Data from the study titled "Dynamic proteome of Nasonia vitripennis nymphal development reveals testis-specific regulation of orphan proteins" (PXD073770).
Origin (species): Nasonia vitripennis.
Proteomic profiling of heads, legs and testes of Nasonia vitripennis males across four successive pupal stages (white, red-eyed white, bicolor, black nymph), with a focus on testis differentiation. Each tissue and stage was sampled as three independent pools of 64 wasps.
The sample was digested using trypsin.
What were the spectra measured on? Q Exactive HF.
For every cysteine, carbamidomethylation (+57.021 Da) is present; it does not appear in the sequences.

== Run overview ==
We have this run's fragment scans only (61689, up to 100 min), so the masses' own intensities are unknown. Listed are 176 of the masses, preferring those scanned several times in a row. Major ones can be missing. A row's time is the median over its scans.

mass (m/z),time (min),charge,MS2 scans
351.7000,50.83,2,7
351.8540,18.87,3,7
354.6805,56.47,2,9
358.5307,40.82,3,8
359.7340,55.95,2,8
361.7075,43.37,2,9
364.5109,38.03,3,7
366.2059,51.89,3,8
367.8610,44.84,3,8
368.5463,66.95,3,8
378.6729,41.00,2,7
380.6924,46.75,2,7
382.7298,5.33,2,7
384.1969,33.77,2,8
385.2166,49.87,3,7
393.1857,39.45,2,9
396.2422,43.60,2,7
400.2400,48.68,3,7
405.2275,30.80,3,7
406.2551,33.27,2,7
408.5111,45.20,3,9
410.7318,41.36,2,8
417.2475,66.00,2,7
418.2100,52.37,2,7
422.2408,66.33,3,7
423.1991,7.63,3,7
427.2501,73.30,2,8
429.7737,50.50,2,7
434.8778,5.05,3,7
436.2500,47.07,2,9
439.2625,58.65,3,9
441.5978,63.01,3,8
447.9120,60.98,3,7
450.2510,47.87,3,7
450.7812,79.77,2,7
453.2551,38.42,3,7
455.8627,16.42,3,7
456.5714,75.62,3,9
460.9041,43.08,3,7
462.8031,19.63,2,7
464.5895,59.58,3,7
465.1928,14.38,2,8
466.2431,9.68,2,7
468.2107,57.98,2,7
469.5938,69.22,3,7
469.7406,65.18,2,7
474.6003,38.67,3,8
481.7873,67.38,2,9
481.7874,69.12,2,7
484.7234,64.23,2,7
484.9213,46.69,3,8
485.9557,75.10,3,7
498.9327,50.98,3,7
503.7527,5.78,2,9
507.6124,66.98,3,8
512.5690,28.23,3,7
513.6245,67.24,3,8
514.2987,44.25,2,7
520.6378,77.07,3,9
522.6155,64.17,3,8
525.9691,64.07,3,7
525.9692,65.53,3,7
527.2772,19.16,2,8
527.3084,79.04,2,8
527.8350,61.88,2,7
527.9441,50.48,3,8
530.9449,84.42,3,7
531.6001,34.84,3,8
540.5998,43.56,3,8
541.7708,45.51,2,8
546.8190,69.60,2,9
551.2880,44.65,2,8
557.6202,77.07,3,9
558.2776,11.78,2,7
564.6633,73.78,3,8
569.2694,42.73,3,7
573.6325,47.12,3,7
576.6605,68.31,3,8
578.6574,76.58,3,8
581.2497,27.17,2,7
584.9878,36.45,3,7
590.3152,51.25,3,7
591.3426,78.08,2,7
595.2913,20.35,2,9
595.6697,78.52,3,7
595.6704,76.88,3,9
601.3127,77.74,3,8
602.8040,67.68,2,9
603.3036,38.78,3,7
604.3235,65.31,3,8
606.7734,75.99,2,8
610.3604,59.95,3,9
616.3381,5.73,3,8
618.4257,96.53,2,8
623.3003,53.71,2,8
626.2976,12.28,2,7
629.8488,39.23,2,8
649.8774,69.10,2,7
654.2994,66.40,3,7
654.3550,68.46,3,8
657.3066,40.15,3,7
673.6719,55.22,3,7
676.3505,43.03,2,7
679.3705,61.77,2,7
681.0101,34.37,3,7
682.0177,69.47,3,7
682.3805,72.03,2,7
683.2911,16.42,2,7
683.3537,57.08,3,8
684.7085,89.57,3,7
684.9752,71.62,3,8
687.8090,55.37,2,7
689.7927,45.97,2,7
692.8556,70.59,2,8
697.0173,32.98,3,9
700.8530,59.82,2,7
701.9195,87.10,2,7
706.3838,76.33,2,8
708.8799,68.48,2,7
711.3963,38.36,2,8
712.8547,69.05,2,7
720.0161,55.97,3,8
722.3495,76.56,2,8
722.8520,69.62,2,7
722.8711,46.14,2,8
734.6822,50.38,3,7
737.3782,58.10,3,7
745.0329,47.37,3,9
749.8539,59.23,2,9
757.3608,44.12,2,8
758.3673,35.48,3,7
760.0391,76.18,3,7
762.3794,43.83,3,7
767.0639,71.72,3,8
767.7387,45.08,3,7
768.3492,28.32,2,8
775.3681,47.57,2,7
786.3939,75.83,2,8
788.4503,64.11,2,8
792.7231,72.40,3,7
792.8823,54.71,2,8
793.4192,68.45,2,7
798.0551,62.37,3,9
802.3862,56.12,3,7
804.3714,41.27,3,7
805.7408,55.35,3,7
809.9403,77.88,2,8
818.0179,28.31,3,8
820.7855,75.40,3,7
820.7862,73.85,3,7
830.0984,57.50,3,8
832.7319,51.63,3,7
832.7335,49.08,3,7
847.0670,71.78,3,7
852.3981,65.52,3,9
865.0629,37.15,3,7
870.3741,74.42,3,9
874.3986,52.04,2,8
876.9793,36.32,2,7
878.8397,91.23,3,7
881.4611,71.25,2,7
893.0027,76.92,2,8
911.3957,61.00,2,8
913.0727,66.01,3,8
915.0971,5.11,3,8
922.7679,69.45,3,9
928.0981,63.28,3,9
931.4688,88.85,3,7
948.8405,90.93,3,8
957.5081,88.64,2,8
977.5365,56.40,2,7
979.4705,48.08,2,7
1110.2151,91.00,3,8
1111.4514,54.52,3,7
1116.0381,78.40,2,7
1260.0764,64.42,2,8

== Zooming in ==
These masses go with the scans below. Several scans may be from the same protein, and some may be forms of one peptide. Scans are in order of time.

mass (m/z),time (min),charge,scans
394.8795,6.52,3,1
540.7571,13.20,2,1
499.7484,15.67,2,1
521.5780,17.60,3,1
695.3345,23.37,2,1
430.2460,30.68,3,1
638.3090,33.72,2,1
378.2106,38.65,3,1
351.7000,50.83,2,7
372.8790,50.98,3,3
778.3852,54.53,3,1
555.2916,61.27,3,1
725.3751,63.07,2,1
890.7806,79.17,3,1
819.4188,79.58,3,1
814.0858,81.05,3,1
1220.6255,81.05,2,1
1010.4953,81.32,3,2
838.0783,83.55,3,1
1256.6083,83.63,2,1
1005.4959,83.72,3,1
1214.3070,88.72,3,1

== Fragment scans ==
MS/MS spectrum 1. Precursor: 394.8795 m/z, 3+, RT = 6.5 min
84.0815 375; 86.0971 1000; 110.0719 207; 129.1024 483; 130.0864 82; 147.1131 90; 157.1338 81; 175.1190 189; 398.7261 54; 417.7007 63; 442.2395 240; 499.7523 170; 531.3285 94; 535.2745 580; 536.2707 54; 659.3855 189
Putative IDs:
* IADSHQKVER (confidence 99%)
Source protein: Uncharacterized protein (A0A7M7GH81)
Interpreted peaks:
175.1190 y1
531.3285 y4
659.3855 y5
398.7261 y6^2
442.2395 y7^2
499.7523 y8^2
535.2745 y9^2
157.1338 a2
84.0815 immonium K-NH3
86.0971 immonium L/I
110.0719 immonium H

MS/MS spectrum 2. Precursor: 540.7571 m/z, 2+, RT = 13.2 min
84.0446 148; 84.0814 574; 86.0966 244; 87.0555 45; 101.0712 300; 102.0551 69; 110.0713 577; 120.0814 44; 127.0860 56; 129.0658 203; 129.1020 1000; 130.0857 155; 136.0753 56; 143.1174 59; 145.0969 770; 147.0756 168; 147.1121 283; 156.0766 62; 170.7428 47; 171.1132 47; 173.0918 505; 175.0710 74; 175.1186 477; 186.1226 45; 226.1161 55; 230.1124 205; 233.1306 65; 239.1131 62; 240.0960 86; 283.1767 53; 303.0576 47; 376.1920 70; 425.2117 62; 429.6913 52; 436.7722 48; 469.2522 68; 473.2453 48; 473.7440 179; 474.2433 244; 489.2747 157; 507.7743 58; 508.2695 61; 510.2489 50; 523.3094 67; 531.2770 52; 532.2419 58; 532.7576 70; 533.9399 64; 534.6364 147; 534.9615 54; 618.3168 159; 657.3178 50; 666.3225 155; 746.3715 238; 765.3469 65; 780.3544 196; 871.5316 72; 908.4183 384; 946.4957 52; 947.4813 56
Putative IDs:
* TAGANFNNGSK (confidence 99%)
Source protein: Uncharacterized protein (A0A7M7GH81)
Interpreted peaks:
147.1121 y1
666.3225 y6
780.3544 y7
908.4183 y9
173.0918 b2
230.1124 b3
129.1020 y1-H2O
130.0857 y1-NH3
145.0969 a2
532.2419 parent-NH3^2
84.0814 immonium K-NH3
87.0555 immonium N
120.0814 immonium F
Likely interfering peptide: STM[+15.9949]QELNSR, 2+, precursor 541.25. Ions: y1 175.1186, y3 376.1920, y4 489.2747, y5 618.3168, y6 746.3715

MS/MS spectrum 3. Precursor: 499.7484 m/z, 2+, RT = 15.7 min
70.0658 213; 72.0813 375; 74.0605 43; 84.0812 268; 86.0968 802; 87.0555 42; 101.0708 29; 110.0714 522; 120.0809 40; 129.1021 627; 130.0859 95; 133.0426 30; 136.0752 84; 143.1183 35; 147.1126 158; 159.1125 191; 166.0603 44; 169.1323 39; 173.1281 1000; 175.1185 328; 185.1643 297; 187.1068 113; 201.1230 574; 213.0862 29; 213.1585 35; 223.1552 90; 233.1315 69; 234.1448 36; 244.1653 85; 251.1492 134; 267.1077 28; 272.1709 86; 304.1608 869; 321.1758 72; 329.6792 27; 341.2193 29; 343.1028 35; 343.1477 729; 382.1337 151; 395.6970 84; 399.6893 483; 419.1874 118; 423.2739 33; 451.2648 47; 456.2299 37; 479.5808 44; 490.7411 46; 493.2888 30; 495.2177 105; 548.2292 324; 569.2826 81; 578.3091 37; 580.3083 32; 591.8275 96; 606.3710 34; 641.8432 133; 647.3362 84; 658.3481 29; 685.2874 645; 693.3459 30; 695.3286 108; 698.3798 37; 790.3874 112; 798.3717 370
Putative IDs:
* SIIHEDER (confidence 99%)
Source protein: COP9 signalosome complex subunit 4 (A0A7M7G989)
Interpreted peaks:
175.1185 y1
304.1608 y2
419.1874 y3
548.2292 y4
685.2874 y5
343.1477 y5^2
798.3717 y6
399.6893 y6^2
456.2299 y7^2
201.1230 b2
451.2648 b4
580.3083 b5
695.3286 b6
173.1281 a2
490.7411 parent-H2O^2
223.1552 internal-IH-CO
251.1492 internal-IH
267.1077 internal-HE
382.1337 internal-HED
495.2177 internal-IHED
86.0968 immonium L/I
110.0714 immonium H

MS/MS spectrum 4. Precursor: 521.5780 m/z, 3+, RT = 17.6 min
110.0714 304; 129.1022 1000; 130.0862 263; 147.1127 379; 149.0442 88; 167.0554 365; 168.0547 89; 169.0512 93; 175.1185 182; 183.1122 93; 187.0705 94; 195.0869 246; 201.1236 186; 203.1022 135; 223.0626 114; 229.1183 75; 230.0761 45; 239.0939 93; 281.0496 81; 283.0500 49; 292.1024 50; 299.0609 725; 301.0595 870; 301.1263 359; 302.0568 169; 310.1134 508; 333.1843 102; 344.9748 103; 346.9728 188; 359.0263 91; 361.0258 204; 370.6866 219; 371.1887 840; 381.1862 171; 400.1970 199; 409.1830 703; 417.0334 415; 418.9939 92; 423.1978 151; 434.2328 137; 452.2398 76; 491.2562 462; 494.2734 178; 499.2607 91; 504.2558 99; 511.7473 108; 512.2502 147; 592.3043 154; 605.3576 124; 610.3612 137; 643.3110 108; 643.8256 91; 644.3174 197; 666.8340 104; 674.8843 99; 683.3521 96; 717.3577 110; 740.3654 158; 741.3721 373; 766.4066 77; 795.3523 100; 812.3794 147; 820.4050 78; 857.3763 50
Putative IDs:
* YHVVEDNNTGTTGR (confidence 99%)
Source protein: Disco-interacting protein 2 homolog A (A0A7M7H7J8)
Interpreted peaks:
175.1185 y1
333.1843 y3
434.2328 y4
491.2562 y5
592.3043 y6
301.1263 b2
400.1970 b3
499.2607 b4
857.3763 b7
110.0714 immonium H

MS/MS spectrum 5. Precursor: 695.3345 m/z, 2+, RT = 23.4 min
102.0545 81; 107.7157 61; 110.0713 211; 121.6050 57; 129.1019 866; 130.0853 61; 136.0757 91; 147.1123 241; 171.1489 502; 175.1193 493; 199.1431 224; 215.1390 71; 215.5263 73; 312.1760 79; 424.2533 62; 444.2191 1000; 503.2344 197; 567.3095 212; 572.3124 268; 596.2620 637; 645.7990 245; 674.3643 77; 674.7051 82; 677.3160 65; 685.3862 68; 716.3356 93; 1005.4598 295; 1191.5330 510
Putative IDs:
* VVGECCLKPGDR (confidence 99%)
Source protein: Disco-interacting protein 2 homolog A (A0A7M7H7J8)
Interpreted peaks:
175.1193 y1
444.2191 y4
572.3124 y5
685.3862 y6
1005.4598 y8
503.2344 y8^2
1191.5330 y10
596.2620 y10^2
645.7990 y11^2
199.1431 b2
171.1489 a2
102.0545 immonium E

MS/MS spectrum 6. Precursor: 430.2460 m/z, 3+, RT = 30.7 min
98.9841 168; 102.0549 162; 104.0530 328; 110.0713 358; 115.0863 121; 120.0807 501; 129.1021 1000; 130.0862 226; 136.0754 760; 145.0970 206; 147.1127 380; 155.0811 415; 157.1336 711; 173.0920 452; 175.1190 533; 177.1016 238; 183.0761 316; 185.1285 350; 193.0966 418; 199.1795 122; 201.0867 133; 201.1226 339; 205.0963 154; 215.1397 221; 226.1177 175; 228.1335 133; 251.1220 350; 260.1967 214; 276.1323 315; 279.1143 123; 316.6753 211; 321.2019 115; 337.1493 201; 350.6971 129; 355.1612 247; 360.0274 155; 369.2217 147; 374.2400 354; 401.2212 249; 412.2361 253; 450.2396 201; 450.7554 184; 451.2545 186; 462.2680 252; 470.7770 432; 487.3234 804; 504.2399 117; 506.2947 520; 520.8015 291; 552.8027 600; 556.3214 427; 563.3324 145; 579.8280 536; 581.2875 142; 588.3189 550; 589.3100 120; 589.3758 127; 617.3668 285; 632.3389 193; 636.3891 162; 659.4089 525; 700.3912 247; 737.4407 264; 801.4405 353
Putative IDs:
* IAGFVTHLM[+15.9949]KR (confidence 99%)
Source protein: Small ribosomal subunit protein eS17 (100115357, A0A7M7GAB1)
Interpreted peaks:
175.1190 y1
563.3324 y4
700.3912 y5
350.6971 y5^2
801.4405 y6
401.2212 y6^2
450.7554 y7^2
552.8027 y9^2
588.3189 y10^2
185.1285 b2
636.3891 y5-CH4SO
737.4407 y6-CH4SO
369.2217 y6-CH4SO^2
520.8015 y9-CH4SO^2
556.3214 y10-CH4SO^2
157.1336 a2
276.1323 internal-AGF
104.0530 immonium M
110.0713 immonium H
120.0807 immonium F
451.2545 y7^2 13C

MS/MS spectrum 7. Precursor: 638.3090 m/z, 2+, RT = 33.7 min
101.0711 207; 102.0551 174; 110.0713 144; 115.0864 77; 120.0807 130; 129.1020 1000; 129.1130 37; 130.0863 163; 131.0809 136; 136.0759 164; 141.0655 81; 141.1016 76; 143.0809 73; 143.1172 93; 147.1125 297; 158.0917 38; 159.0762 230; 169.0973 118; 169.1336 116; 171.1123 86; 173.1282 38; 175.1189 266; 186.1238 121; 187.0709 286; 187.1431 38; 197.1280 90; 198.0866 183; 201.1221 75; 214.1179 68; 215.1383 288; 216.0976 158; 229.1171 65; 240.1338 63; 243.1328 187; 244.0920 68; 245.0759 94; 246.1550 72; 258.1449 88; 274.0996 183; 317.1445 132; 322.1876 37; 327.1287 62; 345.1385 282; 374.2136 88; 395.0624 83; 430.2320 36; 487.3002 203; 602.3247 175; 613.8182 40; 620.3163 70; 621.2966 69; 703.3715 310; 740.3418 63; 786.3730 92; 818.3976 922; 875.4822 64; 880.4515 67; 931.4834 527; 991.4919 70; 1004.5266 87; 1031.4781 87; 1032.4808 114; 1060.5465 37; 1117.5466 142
Putative IDs:
* ASGEIDTDIQAR (confidence 90%)
Source protein: FYVE-type domain-containing protein (100123802, A0A7M7G8V6)
Interpreted peaks:
175.1189 y1
246.1550 y2
374.2136 y3
487.3002 y4
602.3247 y5
703.3715 y6
818.3976 y7
931.4834 y8
1117.5466 y10
159.0762 b2
216.0976 b3
345.1385 b4
158.0917 y1-NH3
141.0655 b2-H2O
198.0866 b3-H2O
327.1287 b4-H2O
131.0809 a2
317.1445 a4
187.0709 internal-GE
201.1221 internal-ID-CO
215.1383 internal-EI-CO
229.1171 internal-ID
243.1328 internal-EI
101.0711 immonium Q
102.0551 immonium E
129.1130 immonium R

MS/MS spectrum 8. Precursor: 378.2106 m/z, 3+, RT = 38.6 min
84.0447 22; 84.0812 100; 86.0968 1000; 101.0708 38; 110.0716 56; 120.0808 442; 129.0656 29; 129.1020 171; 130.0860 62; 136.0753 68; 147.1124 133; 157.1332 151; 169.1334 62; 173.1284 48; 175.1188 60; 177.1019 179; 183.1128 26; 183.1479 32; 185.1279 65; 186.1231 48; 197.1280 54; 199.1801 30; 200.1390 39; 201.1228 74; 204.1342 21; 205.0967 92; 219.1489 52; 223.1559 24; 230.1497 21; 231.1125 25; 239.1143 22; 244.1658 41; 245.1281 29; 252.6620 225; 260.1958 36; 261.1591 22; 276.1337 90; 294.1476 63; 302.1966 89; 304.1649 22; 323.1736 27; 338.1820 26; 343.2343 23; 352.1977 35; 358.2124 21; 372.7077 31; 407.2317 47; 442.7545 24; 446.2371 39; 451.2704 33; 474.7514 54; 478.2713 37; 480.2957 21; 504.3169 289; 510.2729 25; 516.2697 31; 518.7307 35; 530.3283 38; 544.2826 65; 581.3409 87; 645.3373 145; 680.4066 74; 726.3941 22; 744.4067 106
Relative to scan 6, the neutral mass is about 156.11 Da lighter. Recurring here: scan 6's b2. Moved by the same mass, divided by the ion's charge: scan 6's y4 to 407.2317 (y3 here), y6 to 645.3373 (y5 here), y6^2 to 323.1736 (y5^2 here), y7^2 to 372.7077 (y6^2 here), y9^2 to 474.7514 (y8^2 here).
Putative IDs:
* IAGFVTHLM[+15.9949]K (confidence 99%)
Source protein: Small ribosomal subunit protein eS17 (100115357, A0A7M7GAB1)
Interpreted peaks:
147.1124 y1
294.1476 y2
407.2317 y3
645.3373 y5
323.1736 y5^2
744.4067 y6
372.7077 y6^2
446.2371 y7^2
474.7514 y8^2
510.2729 y9^2
185.1279 b2
726.3941 b7
129.1020 y1-H2O
130.0860 y1-NH3
230.1497 y2-CH4SO
343.2343 y3-CH4SO
480.2957 y4-CH4SO
581.3409 y5-CH4SO
680.4066 y6-CH4SO
442.7545 y8-CH4SO^2
478.2713 y9-CH4SO^2
157.1332 a2
101.0708 internal-AG-CO
129.0656 internal-AG
173.1284 internal-VT-CO
177.1019 internal-GF-CO
183.1128 internal-VT-H2O
201.1228 internal-VT
205.0967 internal-GF
239.1143 internal-TH
276.1337 internal-AGF
304.1649 internal-GFV
338.1820 internal-VTH
352.1977 internal-THL
84.0812 immonium K-NH3
86.0968 immonium L/I
110.0716 immonium H
120.0808 immonium F

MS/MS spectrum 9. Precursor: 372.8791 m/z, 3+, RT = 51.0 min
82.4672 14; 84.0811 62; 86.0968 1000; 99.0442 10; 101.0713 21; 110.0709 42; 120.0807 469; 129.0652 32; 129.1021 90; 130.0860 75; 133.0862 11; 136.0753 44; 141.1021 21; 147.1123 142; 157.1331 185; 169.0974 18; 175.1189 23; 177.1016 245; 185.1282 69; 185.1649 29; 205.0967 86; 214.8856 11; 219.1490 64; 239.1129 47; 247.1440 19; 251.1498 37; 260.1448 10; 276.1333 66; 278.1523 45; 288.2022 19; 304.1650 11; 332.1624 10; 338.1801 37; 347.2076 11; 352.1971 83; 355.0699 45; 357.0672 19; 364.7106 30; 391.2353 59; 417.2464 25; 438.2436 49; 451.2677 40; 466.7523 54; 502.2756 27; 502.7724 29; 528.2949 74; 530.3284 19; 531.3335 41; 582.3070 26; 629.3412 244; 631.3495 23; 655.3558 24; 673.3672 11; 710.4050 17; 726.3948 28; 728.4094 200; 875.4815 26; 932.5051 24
Compared with scan 8, this peptide measures about 15.99 Da lighter. The peaks in common include scan 8's b2, b7 and y1. Moved by the same mass, divided by the ion's charge: that scan's y2 to 278.1523, y3 to 391.2353, y5 to 629.3412, y6 to 728.4094, y6^2 to 364.7106.
Putative IDs:
* IAGFVTHLMK (confidence 99%)
Source protein: Small ribosomal subunit protein eS17 (100115357, A0A7M7GAB1)
Interpreted peaks:
147.1123 y1
278.1523 y2
391.2353 y3
528.2949 y4
629.3412 y5
728.4094 y6
364.7106 y6^2
875.4815 y7
438.2436 y7^2
932.5051 y8
466.7523 y8^2
502.2756 y9^2
185.1282 b2
726.3948 b7
129.1021 y1-H2O
130.0860 y1-NH3
710.4050 y6-H2O
157.1331 a2
101.0713 internal-AG-CO
129.0652 internal-AG
177.1016 internal-GF-CO
205.0967 internal-GF
219.1490 internal-FV-CO
239.1129 internal-TH
247.1440 internal-FV
251.1498 internal-HL
276.1333 internal-AGF
304.1650 internal-GFV
338.1801 internal-VTH
352.1971 internal-THL
451.2677 internal-VTHL
84.0811 immonium K-NH3
86.0968 immonium L/I
110.0709 immonium H
120.0807 immonium F
502.7724 y9^2 13C

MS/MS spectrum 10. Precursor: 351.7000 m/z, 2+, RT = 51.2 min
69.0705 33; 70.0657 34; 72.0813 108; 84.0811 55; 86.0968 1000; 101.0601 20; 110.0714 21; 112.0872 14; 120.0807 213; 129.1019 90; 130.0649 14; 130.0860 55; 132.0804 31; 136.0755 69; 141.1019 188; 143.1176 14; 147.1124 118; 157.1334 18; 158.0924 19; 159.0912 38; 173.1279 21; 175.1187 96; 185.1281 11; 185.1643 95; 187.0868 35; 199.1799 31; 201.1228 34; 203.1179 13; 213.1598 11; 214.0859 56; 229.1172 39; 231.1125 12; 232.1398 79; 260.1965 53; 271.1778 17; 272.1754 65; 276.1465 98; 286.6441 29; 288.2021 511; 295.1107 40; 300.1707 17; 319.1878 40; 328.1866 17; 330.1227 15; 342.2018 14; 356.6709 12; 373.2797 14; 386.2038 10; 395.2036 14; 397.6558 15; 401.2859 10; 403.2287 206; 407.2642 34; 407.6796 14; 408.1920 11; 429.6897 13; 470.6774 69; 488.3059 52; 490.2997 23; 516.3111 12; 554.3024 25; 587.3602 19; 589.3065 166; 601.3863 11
Putative IDs:
* LASAQGR (confidence 35%)
Source protein: Disco-interacting protein 2 homolog A (A0A7M7H7J8), if the peptide is right
Interpreted peaks:
175.1187 y1
232.1398 y2
589.3065 y6
185.1281 b2
158.0924 y1-NH3
286.6441 y6-NH3^2
157.1334 a2
86.0968 immonium L/I
112.0872 immonium R-NH3

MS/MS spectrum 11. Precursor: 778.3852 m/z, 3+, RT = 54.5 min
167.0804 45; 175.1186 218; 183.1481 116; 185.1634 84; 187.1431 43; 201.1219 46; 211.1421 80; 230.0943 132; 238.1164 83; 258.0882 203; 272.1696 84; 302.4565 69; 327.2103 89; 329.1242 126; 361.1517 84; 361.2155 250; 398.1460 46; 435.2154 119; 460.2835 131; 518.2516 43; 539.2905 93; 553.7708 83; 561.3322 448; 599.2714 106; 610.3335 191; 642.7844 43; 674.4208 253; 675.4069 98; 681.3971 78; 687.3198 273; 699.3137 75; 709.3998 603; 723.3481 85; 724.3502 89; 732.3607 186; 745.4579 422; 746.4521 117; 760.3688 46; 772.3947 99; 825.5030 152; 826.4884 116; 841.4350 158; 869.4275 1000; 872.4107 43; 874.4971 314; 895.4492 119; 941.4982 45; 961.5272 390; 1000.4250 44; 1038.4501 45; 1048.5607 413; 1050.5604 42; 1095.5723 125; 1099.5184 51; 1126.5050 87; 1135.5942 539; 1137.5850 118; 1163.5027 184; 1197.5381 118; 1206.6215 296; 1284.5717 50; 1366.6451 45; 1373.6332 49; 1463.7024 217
Putative IDs:
* GLRPDAVCPCASSSEALTVSVR selected as M+1 (confidence 99%)
Source protein: Disco-interacting protein 2 homolog A (A0A7M7H7J8)
Interpreted peaks:
175.1186 y1
361.2155 y3
460.2835 y4
561.3322 y5
674.4208 y6
745.4579 y7
874.4971 y8
961.5272 y9
1048.5607 y10
1135.5942 y11
1206.6215 y12
1366.6451 y13
1463.7024 y14
732.3607 y14^2
327.2103 b3
539.2905 b5
610.3335 b6
709.3998 b7
869.4275 b8
435.2154 b8^2
1126.5050 b10
1197.5381 b11
599.2714 b11^2
1284.5717 b12
642.7844 b12^2
272.1696 y5-H2O^2
723.3481 y14-H2O^2
681.3971 a7
841.4350 a8
201.1219 internal-TV
230.0943 internal-CP-CO
258.0882 internal-CP
329.1242 internal-PCA

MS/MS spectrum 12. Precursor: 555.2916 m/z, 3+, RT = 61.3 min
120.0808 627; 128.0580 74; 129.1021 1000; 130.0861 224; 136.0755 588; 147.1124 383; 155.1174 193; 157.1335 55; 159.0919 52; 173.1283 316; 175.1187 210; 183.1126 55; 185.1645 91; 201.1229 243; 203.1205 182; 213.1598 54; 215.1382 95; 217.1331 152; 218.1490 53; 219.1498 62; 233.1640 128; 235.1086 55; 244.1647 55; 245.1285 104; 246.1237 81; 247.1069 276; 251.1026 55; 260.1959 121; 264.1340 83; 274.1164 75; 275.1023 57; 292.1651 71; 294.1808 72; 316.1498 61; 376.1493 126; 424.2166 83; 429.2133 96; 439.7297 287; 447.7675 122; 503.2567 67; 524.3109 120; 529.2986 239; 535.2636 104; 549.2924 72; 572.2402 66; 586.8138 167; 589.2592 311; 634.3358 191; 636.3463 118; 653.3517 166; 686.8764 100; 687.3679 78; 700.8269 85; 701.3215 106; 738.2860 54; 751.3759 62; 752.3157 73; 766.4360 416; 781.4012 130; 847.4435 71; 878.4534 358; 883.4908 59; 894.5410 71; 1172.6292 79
Putative IDs:
* QYTVDYKLETYLK (confidence 99%)
Source protein: COP9 signalosome complex subunit 4 (A0A7M7G989)
Interpreted peaks:
147.1124 y1
260.1959 y2
524.3109 y4
653.3517 y5
766.4360 y6
894.5410 y7
447.7675 y7^2
529.2986 y8^2
1172.6292 y9
586.8138 y9^2
636.3463 y10^2
686.8764 y11^2
129.1021 y1-H2O
130.0861 y1-NH3
274.1164 b2-H2O
275.1023 b2-NH3
376.1493 b3-NH3
589.2592 b5-H2O
752.3157 b6-H2O
264.1340 a2
549.2924 parent-H2O^3
316.1498 internal-TVD
136.0755 immonium Y

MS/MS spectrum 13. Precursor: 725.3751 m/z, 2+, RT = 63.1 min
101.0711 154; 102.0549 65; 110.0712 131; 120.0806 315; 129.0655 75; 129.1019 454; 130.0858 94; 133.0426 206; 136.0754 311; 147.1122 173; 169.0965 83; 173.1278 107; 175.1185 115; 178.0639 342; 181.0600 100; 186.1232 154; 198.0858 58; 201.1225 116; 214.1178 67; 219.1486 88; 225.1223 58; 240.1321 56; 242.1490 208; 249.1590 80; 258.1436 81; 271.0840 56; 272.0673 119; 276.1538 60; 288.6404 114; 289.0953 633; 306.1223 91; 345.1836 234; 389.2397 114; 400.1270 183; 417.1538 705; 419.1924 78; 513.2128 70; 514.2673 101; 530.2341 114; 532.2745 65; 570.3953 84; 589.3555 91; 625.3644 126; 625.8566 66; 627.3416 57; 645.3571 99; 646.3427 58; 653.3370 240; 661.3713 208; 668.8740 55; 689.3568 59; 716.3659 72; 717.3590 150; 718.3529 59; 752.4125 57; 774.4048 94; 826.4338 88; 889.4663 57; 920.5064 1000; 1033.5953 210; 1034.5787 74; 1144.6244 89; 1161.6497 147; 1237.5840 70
Putative IDs:
* CQQLPAYSILEK (confidence 99%)
Source protein: COP9 signalosome complex subunit 4 (A0A7M7G989)
Interpreted peaks:
147.1122 y1
276.1538 y2
389.2397 y3
589.3555 y5
752.4125 y6
920.5064 y8
1033.5953 y9
1161.6497 y10
645.3571 y11^2
289.0953 b2
417.1538 b3
530.2341 b4
129.1019 y1-H2O
130.0858 y1-NH3
258.1436 y2-H2O
1144.6244 y10-NH3
271.0840 b2-H2O
272.0673 b2-NH3
400.1270 b3-NH3
513.2128 b4-NH3
133.0426 a1
716.3659 parent-H2O^2
169.0965 internal-PA
173.1278 internal-SI-CO
201.1225 internal-SI
242.1490 internal-QL
419.1924 internal-PAYS
532.2745 internal-PAYSI
101.0711 immonium Q
102.0549 immonium E
136.0754 immonium Y

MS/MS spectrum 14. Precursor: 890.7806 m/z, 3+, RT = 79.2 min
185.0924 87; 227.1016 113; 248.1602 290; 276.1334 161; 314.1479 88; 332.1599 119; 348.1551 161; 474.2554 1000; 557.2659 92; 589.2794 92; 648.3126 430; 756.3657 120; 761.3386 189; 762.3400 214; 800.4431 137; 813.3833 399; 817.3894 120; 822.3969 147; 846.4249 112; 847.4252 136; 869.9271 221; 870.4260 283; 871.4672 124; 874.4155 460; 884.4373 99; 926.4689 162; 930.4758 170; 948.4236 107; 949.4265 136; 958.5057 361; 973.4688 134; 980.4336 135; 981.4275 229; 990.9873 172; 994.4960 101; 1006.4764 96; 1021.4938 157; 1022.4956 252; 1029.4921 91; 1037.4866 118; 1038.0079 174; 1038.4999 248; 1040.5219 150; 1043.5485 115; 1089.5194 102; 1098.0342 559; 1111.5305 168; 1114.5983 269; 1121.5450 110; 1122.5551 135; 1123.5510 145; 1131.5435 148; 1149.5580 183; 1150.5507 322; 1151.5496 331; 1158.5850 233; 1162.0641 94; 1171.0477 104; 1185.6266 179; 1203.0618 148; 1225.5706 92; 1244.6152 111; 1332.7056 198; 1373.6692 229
Putative IDs:
* RDNYVPEVSALEHDIIEVDPETK selected as M+2 (confidence 99%)
Source protein: Small ribosomal subunit protein eS17 (100115357, A0A7M7GAB1)
Interpreted peaks:
248.1602 y2
474.2554 y4
589.2794 y5
817.3894 y7
930.4758 y8
1043.5485 y9
1158.5850 y10
648.3126 b5
874.4155 b7
973.4688 b8
1131.5435 b10
1244.6152 b11
1373.6692 b12
813.3833 b14^2
869.9271 b15^2
926.4689 b16^2
990.9873 b17^2
1040.5219 b18^2
1098.0342 b19^2
557.2659 b10-H2O^2
1089.5194 b19-NH3^2
884.4373 parent-NH3^3
227.1016 internal-PE
870.4260 b15^2 13C

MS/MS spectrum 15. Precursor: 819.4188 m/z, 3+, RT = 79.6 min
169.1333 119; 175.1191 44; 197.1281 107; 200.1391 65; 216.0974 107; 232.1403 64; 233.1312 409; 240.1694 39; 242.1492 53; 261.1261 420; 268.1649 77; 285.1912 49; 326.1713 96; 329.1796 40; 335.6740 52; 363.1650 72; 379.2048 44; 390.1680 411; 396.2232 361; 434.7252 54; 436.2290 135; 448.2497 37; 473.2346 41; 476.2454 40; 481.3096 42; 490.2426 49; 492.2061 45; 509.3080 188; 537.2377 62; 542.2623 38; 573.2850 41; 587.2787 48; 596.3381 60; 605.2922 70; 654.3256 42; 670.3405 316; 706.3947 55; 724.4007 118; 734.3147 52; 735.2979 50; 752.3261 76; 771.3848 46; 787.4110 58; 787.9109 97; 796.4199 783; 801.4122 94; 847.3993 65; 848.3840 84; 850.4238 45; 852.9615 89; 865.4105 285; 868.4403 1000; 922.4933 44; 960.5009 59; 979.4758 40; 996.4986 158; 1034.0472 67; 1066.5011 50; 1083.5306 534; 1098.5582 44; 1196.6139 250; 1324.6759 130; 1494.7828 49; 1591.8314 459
Putative IDs:
* M[+15.9949]LEFTNIPGLQISQPTPHGFGR (confidence 99%)
Source protein: Small ribosomal subunit protein eS17 (100115357, A0A7M7GAB1)
Interpreted peaks:
175.1191 y1
232.1403 y2
379.2048 y3
436.2290 y4
573.2850 y5
670.3405 y6
335.6740 y6^2
771.3848 y7
868.4403 y8
434.7252 y8^2
996.4986 y9
1083.5306 y10
1196.6139 y11
1324.6759 y12
1494.7828 y14
1591.8314 y15
796.4199 y15^2
852.9615 y16^2
960.5009 y18^2
1034.0472 y19^2
1098.5582 y20^2
261.1261 b2
390.1680 b3
537.2377 b4
752.3261 b6
865.4105 b7
850.4238 y8-H2O
979.4758 y9-NH3
490.2426 y9-NH3^2
1066.5011 y10-NH3
654.3256 y12-NH3^2
787.4110 y15-H2O^2
787.9109 y15-NH3^2
197.1281 b2-CH4SO
326.1713 b3-CH4SO
473.2346 b4-CH4SO
734.3147 b6-H2O
735.2979 b6-NH3
801.4122 b7-CH4SO
847.3993 b7-H2O
848.3840 b7-NH3
233.1312 a2
216.0974 internal-TN
242.1492 internal-LQ
268.1649 internal-IPG
329.1796 internal-TNI
363.1650 internal-FTN
396.2232 internal-PGLQ
492.2061 internal-EFTN
509.3080 internal-PGLQI
596.3381 internal-PGLQIS

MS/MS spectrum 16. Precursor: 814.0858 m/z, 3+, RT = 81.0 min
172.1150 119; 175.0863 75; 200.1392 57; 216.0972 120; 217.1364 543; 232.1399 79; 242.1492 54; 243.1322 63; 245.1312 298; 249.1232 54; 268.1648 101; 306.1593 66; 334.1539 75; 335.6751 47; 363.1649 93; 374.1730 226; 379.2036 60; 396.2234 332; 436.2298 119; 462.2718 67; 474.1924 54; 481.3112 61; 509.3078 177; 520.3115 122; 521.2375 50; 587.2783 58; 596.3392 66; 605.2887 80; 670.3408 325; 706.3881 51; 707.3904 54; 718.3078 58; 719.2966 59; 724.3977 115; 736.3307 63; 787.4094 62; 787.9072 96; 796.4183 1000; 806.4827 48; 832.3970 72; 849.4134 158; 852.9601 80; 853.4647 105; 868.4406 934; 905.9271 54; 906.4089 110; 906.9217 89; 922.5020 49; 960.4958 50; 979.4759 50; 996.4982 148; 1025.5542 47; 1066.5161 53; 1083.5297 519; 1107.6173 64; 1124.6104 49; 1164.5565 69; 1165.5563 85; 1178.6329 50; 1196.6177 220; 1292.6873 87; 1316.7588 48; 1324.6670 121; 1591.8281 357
Against scan 15, the neutral mass is about 16.00 Da lighter. The peaks in common include that scan's y8, y9, y10, y11, y12, y15, y15^2 and y16^2. Moved by the same mass: scan 15's b2 to 245.1312, b3 to 374.1730, b4 to 521.2375, b6 to 736.3307, b7 to 849.4134.
Putative IDs:
* MLEFTNIPGLQISQPTPHGFGR (confidence 99%)
Source protein: Small ribosomal subunit protein eS17 (100115357, A0A7M7GAB1)
Interpreted peaks:
232.1399 y2
379.2036 y3
436.2298 y4
670.3408 y6
335.6751 y6^2
868.4406 y8
996.4982 y9
1083.5297 y10
1196.6177 y11
1324.6670 y12
1591.8281 y15
796.4183 y15^2
852.9601 y16^2
245.1312 b2
374.1730 b3
521.2375 b4
736.3307 b6
849.4134 b7
979.4759 y9-NH3
787.4094 y15-H2O^2
787.9072 y15-NH3^2
217.1364 a2
216.0972 internal-TN
242.1492 internal-LQ
243.1322 internal-LE
249.1232 internal-FT
268.1648 internal-IPG
363.1649 internal-FTN
396.2234 internal-PGLQ
509.3078 internal-PGLQI
596.3392 internal-PGLQIS
853.4647 y16^2 13C

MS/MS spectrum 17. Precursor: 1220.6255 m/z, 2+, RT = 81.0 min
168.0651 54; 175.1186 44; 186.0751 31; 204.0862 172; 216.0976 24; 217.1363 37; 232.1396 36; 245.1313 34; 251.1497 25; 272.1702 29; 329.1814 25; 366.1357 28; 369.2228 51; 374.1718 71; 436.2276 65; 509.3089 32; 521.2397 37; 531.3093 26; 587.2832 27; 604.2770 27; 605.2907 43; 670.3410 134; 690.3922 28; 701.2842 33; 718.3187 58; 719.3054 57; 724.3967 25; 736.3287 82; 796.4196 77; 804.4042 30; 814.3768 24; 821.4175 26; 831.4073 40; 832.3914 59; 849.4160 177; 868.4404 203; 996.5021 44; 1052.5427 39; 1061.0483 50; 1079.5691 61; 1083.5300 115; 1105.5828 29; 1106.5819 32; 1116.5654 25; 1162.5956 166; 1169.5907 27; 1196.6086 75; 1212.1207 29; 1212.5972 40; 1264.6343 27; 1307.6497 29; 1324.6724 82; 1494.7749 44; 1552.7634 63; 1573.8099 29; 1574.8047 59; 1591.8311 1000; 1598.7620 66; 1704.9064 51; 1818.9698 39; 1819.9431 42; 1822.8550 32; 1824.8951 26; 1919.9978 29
The same neutral mass as scan 16, in a different charge state and at about the same time. Shared peaks include scan 16's y6, y8, y9, y10, y11, y12, y15 and y15^2.
Putative IDs:
* MLEFTNIPGLQISQPTPHGFGR (confidence 99%)
Source protein: Small ribosomal subunit protein eS17 (100115357, A0A7M7GAB1)
Interpreted peaks:
175.1186 y1
232.1396 y2
436.2276 y4
670.3410 y6
868.4404 y8
996.5021 y9
1083.5300 y10
1196.6086 y11
1324.6724 y12
1494.7749 y14
1591.8311 y15
796.4196 y15^2
1704.9064 y16
1818.9698 y17
1919.9978 y18
245.1313 b2
374.1718 b3
521.2397 b4
736.3287 b6
849.4160 b7
1116.5654 b10
1307.6497 y12-NH3
1573.8099 y15-H2O
1574.8047 y15-NH3
604.2770 b5-H2O
718.3187 b6-H2O
719.3054 b6-NH3
831.4073 b7-H2O
832.3914 b7-NH3
217.1363 a2
821.4175 a7
1212.1207 parent-NH3^2
216.0976 internal-TN
329.1814 internal-TNI
509.3089 internal-PGLQI

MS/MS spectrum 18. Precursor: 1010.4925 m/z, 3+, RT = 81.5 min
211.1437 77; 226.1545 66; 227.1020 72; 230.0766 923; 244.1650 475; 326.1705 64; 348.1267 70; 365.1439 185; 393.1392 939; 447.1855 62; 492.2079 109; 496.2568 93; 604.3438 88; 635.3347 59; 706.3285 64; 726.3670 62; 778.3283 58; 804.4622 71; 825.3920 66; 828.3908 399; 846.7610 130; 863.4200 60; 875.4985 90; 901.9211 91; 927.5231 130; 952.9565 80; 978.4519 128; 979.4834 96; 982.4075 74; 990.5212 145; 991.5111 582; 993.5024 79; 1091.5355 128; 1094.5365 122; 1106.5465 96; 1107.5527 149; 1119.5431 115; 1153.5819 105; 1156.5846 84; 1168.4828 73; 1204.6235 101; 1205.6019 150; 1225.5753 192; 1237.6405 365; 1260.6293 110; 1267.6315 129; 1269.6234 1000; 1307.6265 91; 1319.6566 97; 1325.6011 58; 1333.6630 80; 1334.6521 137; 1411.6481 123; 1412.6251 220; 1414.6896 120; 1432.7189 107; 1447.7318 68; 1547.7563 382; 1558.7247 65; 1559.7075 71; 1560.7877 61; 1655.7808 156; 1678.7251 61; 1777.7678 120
Putative IDs:
* DNYVPEVSALEHDIIEVDPETKEM[+15.9949]LK (confidence 90%)
Source protein: Small ribosomal subunit protein eS17 (100115357, A0A7M7GAB1)
Interpreted peaks:
991.5111 y8
496.2568 y8^2
1106.5465 y9
1205.6019 y10
1334.6521 y11
1447.7318 y12
1156.5846 y20^2
1269.6234 y22^2
230.0766 b2
393.1392 b3
492.2079 b4
1237.6405 y22-CH4SO^2
1260.6293 y22-H2O^2
365.1439 a3
227.1020 internal-PE
326.1705 internal-VPE
Likely interfering peptide: MSFPFWMDTKDYEVPK, 2+, precursor 1010.97. Ions: y2 244.1650, y5 635.3347, y9 1094.5365, y10 1225.5753, y11 1411.6481, y12 1558.7247, y13 1655.7808

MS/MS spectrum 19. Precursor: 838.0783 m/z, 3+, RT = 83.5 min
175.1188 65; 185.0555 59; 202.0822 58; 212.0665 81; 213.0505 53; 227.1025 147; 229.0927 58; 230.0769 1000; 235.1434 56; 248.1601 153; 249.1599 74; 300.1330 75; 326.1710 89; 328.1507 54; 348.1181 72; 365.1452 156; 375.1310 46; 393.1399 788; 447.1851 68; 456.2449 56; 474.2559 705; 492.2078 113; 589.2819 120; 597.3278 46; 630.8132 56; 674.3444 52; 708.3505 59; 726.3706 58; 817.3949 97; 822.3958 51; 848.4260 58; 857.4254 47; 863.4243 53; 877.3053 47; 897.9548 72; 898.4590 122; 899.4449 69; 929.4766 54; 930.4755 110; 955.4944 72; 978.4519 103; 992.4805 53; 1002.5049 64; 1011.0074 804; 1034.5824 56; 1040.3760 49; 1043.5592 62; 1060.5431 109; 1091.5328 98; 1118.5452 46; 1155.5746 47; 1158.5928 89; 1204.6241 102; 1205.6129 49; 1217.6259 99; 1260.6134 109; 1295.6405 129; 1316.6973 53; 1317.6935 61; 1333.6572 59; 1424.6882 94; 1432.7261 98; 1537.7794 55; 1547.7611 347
Against scan 18, this peptide measures about 517.24 Da lighter. Recurring here: scan 18's b2, b3 and b4. Shifted by that mass, divided by the ion's charge: scan 18's y11 to 817.3949 (y7 here), y12 to 930.4755 (y8 here), y20^2 to 897.9548 (y16^2 here), y22^2 to 1011.0074 (y18^2 here).
Putative IDs:
* DNYVPEVSALEHDIIEVDPETK (confidence 99%)
Source protein: Small ribosomal subunit protein eS17 (100115357, A0A7M7GAB1)
Interpreted peaks:
248.1601 y2
474.2559 y4
589.2819 y5
817.3949 y7
930.4755 y8
1043.5592 y9
1158.5928 y10
1295.6405 y11
1424.6882 y12
1537.7794 y13
897.9548 y16^2
1011.0074 y18^2
1060.5431 y19^2
230.0769 b2
393.1399 b3
492.2078 b4
456.2449 y4-H2O
212.0665 b2-H2O
213.0505 b2-NH3
375.1310 b3-H2O
202.0822 a2
365.1452 a3
227.1025 internal-PE
326.1710 internal-VPE
328.1507 internal-PET
597.3278 internal-PEVSAL
898.4590 y16^2 13C

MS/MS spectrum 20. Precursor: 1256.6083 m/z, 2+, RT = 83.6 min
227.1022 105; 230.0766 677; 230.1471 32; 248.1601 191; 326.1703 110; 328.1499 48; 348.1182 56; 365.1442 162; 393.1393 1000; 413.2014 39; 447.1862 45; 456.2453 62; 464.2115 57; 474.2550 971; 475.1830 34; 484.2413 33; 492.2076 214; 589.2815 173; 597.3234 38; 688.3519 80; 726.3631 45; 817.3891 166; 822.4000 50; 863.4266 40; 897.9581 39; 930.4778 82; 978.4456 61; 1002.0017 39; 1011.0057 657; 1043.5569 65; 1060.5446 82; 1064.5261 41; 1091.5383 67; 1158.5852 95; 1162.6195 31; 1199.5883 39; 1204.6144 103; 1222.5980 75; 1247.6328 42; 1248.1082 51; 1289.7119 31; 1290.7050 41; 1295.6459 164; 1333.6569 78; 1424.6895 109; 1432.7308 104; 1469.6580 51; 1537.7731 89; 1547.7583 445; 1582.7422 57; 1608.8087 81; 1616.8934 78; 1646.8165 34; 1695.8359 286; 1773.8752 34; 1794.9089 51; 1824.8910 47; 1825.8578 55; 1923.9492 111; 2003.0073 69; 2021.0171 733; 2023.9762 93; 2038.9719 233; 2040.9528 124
The same neutral mass as scan 19, at another charge and at about the same time. Recurring here: scan 19's y9, y10, y11, y12, y13, y16^2, y18^2 and y19^2.
Putative IDs:
* DNYVPEVSALEHDIIEVDPETK (confidence 98%)
Source protein: Small ribosomal subunit protein eS17 (100115357, A0A7M7GAB1)
Interpreted peaks:
248.1601 y2
474.2550 y4
589.2815 y5
688.3519 y6
817.3891 y7
930.4778 y8
1043.5569 y9
1158.5852 y10
1295.6459 y11
1424.6895 y12
1537.7731 y13
1608.8087 y14
1794.9089 y16
897.9581 y16^2
2021.0171 y18
1011.0057 y18^2
1060.5446 y19^2
230.0766 b2
393.1393 b3
492.2076 b4
1469.6580 b13
1582.7422 b14
1695.8359 b15
1923.9492 b17
2038.9719 b18
230.1471 y2-H2O
456.2453 y4-H2O
2003.0073 y18-H2O
1002.0017 y18-H2O^2
475.1830 b4-NH3
365.1442 a3
464.2115 a4
227.1022 internal-PE
326.1703 internal-VPE
328.1499 internal-PET
413.2014 internal-PEVS
484.2413 internal-PEVSA
597.3234 internal-PEVSAL

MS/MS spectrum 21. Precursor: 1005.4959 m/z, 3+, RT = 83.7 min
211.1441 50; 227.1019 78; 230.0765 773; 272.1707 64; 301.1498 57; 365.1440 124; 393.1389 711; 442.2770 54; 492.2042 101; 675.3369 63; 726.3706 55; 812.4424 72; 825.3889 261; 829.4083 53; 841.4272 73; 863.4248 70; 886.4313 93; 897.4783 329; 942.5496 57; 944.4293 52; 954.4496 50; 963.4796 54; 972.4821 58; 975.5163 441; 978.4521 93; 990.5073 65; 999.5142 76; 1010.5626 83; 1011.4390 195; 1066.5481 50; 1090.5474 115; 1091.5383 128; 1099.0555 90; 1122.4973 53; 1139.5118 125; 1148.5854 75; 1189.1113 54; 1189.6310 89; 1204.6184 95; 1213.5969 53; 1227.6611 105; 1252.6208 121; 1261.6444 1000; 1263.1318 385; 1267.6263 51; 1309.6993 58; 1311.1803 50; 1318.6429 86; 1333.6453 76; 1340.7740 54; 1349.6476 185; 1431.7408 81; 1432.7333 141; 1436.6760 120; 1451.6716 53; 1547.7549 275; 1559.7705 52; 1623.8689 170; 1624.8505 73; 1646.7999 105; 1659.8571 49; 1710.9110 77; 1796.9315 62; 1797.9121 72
Putative IDs:
* DNYVPEVSALEHDIIEVDPETKEMLK selected as M+1 (confidence 99%)
Source protein: Small ribosomal subunit protein eS17 (100115357, A0A7M7GAB1)
Interpreted peaks:
975.5163 y8
1090.5474 y9
1189.6310 y10
1318.6429 y11
1431.7408 y12
1659.8571 y14
1796.9315 y15
963.4796 y16^2
1099.0555 y19^2
1148.5854 y20^2
1261.6444 y22^2
1311.1803 y23^2
230.0765 b2
393.1389 b3
492.2042 b4
1204.6184 y21-NH3^2
1252.6208 y22-H2O^2
1451.6716 b13-H2O
365.1440 a3
227.1019 internal-PE
1432.7333 y12 13C

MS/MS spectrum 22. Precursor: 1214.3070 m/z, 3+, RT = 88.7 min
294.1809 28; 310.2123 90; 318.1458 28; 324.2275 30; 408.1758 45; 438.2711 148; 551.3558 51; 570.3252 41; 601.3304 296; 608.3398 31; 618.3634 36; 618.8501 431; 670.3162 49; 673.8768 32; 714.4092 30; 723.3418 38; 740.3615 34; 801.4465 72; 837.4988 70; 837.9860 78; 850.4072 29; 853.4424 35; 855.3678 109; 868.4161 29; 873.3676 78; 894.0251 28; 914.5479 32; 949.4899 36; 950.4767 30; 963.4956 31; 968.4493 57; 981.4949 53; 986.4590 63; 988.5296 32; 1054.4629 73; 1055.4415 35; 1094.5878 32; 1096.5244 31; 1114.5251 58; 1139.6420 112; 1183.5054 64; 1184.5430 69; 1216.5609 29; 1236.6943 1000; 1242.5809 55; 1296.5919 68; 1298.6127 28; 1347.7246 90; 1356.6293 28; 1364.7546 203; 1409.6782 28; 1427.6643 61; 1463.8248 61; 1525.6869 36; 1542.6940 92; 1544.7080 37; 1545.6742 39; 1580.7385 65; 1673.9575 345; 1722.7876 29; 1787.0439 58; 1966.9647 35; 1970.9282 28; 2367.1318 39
Putative IDs: no confident match

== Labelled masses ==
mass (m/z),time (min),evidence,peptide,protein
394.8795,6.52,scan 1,IADSHQKVER,Uncharacterized protein (A0A7M7GH81)
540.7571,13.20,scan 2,TAGANFNNGSK,Uncharacterized protein (A0A7M7GH81)
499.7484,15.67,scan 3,SIIHEDER,COP9 signalosome complex subunit 4 (A0A7M7G989)
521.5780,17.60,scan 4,YHVVEDNNTGTTGR,Disco-interacting protein 2 homolog A (A0A7M7H7J8)
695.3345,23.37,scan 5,VVGECCLKPGDR,Disco-interacting protein 2 homolog A (A0A7M7H7J8)
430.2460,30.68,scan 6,IAGFVTHLM[+15.9949]KR,Small ribosomal subunit protein eS17 (A0A7M7GAB1)
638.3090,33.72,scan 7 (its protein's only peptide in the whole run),ASGEIDTDIQAR,FYVE-type domain-containing protein (A0A7M7G8V6) (rests on one peptide)
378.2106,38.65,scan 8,IAGFVTHLM[+15.9949]K,Small ribosomal subunit protein eS17 (A0A7M7GAB1)
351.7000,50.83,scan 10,LASAQGR (only a guess),"Disco-interacting protein 2 homolog A (A0A7M7H7J8), if the peptide is right"
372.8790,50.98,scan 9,IAGFVTHLMK,Small ribosomal subunit protein eS17 (A0A7M7GAB1)
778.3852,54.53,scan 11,GLRPDAVCPCASSSEALTVSVR selected as M+1,Disco-interacting protein 2 homolog A (A0A7M7H7J8)
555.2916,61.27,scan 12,QYTVDYKLETYLK,COP9 signalosome complex subunit 4 (A0A7M7G989)
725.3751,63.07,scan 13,CQQLPAYSILEK,COP9 signalosome complex subunit 4 (A0A7M7G989)
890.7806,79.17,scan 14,RDNYVPEVSALEHDIIEVDPETK selected as M+2,Small ribosomal subunit protein eS17 (A0A7M7GAB1)
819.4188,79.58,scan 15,M[+15.9949]LEFTNIPGLQISQPTPHGFGR,Small ribosomal subunit protein eS17 (A0A7M7GAB1)
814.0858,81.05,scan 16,MLEFTNIPGLQISQPTPHGFGR,Small ribosomal subunit protein eS17 (A0A7M7GAB1)
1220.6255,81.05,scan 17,MLEFTNIPGLQISQPTPHGFGR,Small ribosomal subunit protein eS17 (A0A7M7GAB1)
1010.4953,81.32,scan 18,DNYVPEVSALEHDIIEVDPETKEM[+15.9949]LK,Small ribosomal subunit protein eS17 (A0A7M7GAB1)
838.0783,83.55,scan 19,DNYVPEVSALEHDIIEVDPETK,Small ribosomal subunit protein eS17 (A0A7M7GAB1)
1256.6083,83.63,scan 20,DNYVPEVSALEHDIIEVDPETK,Small ribosomal subunit protein eS17 (A0A7M7GAB1)
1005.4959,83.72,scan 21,DNYVPEVSALEHDIIEVDPETKEMLK selected as M+1,Small ribosomal subunit protein eS17 (A0A7M7GAB1)
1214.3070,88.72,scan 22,unknown,-

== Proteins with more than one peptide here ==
- Scans 1 and 2: 2 peptides of Uncharacterized protein (A0A7M7GH81). These scans cover residues 390-400 and 762-771 of its 1034 residues.
- Scans 3, 12 and 13: 3 peptides of COP9 signalosome complex subunit 4 (A0A7M7G989). These scans cover residues 142-154, 219-226 and 259-270 of its 412 residues.
- Scans 4, 5 and 11: 3 peptides of Disco-interacting protein 2 homolog A (A0A7M7H7J8). These scans cover residues 981-994, 1118-1129 and 1386-1407 of its 2332 residues. Scan 10 may belong here too.
- Scans 6, 8, 9, 14, 15, 16, 17, 18, 19, 20 and 21: 6 peptides of Small ribosomal subunit protein eS17 (100115357, A0A7M7GAB1). These scans cover residues 50-60 and 81-129 of its 131 residues.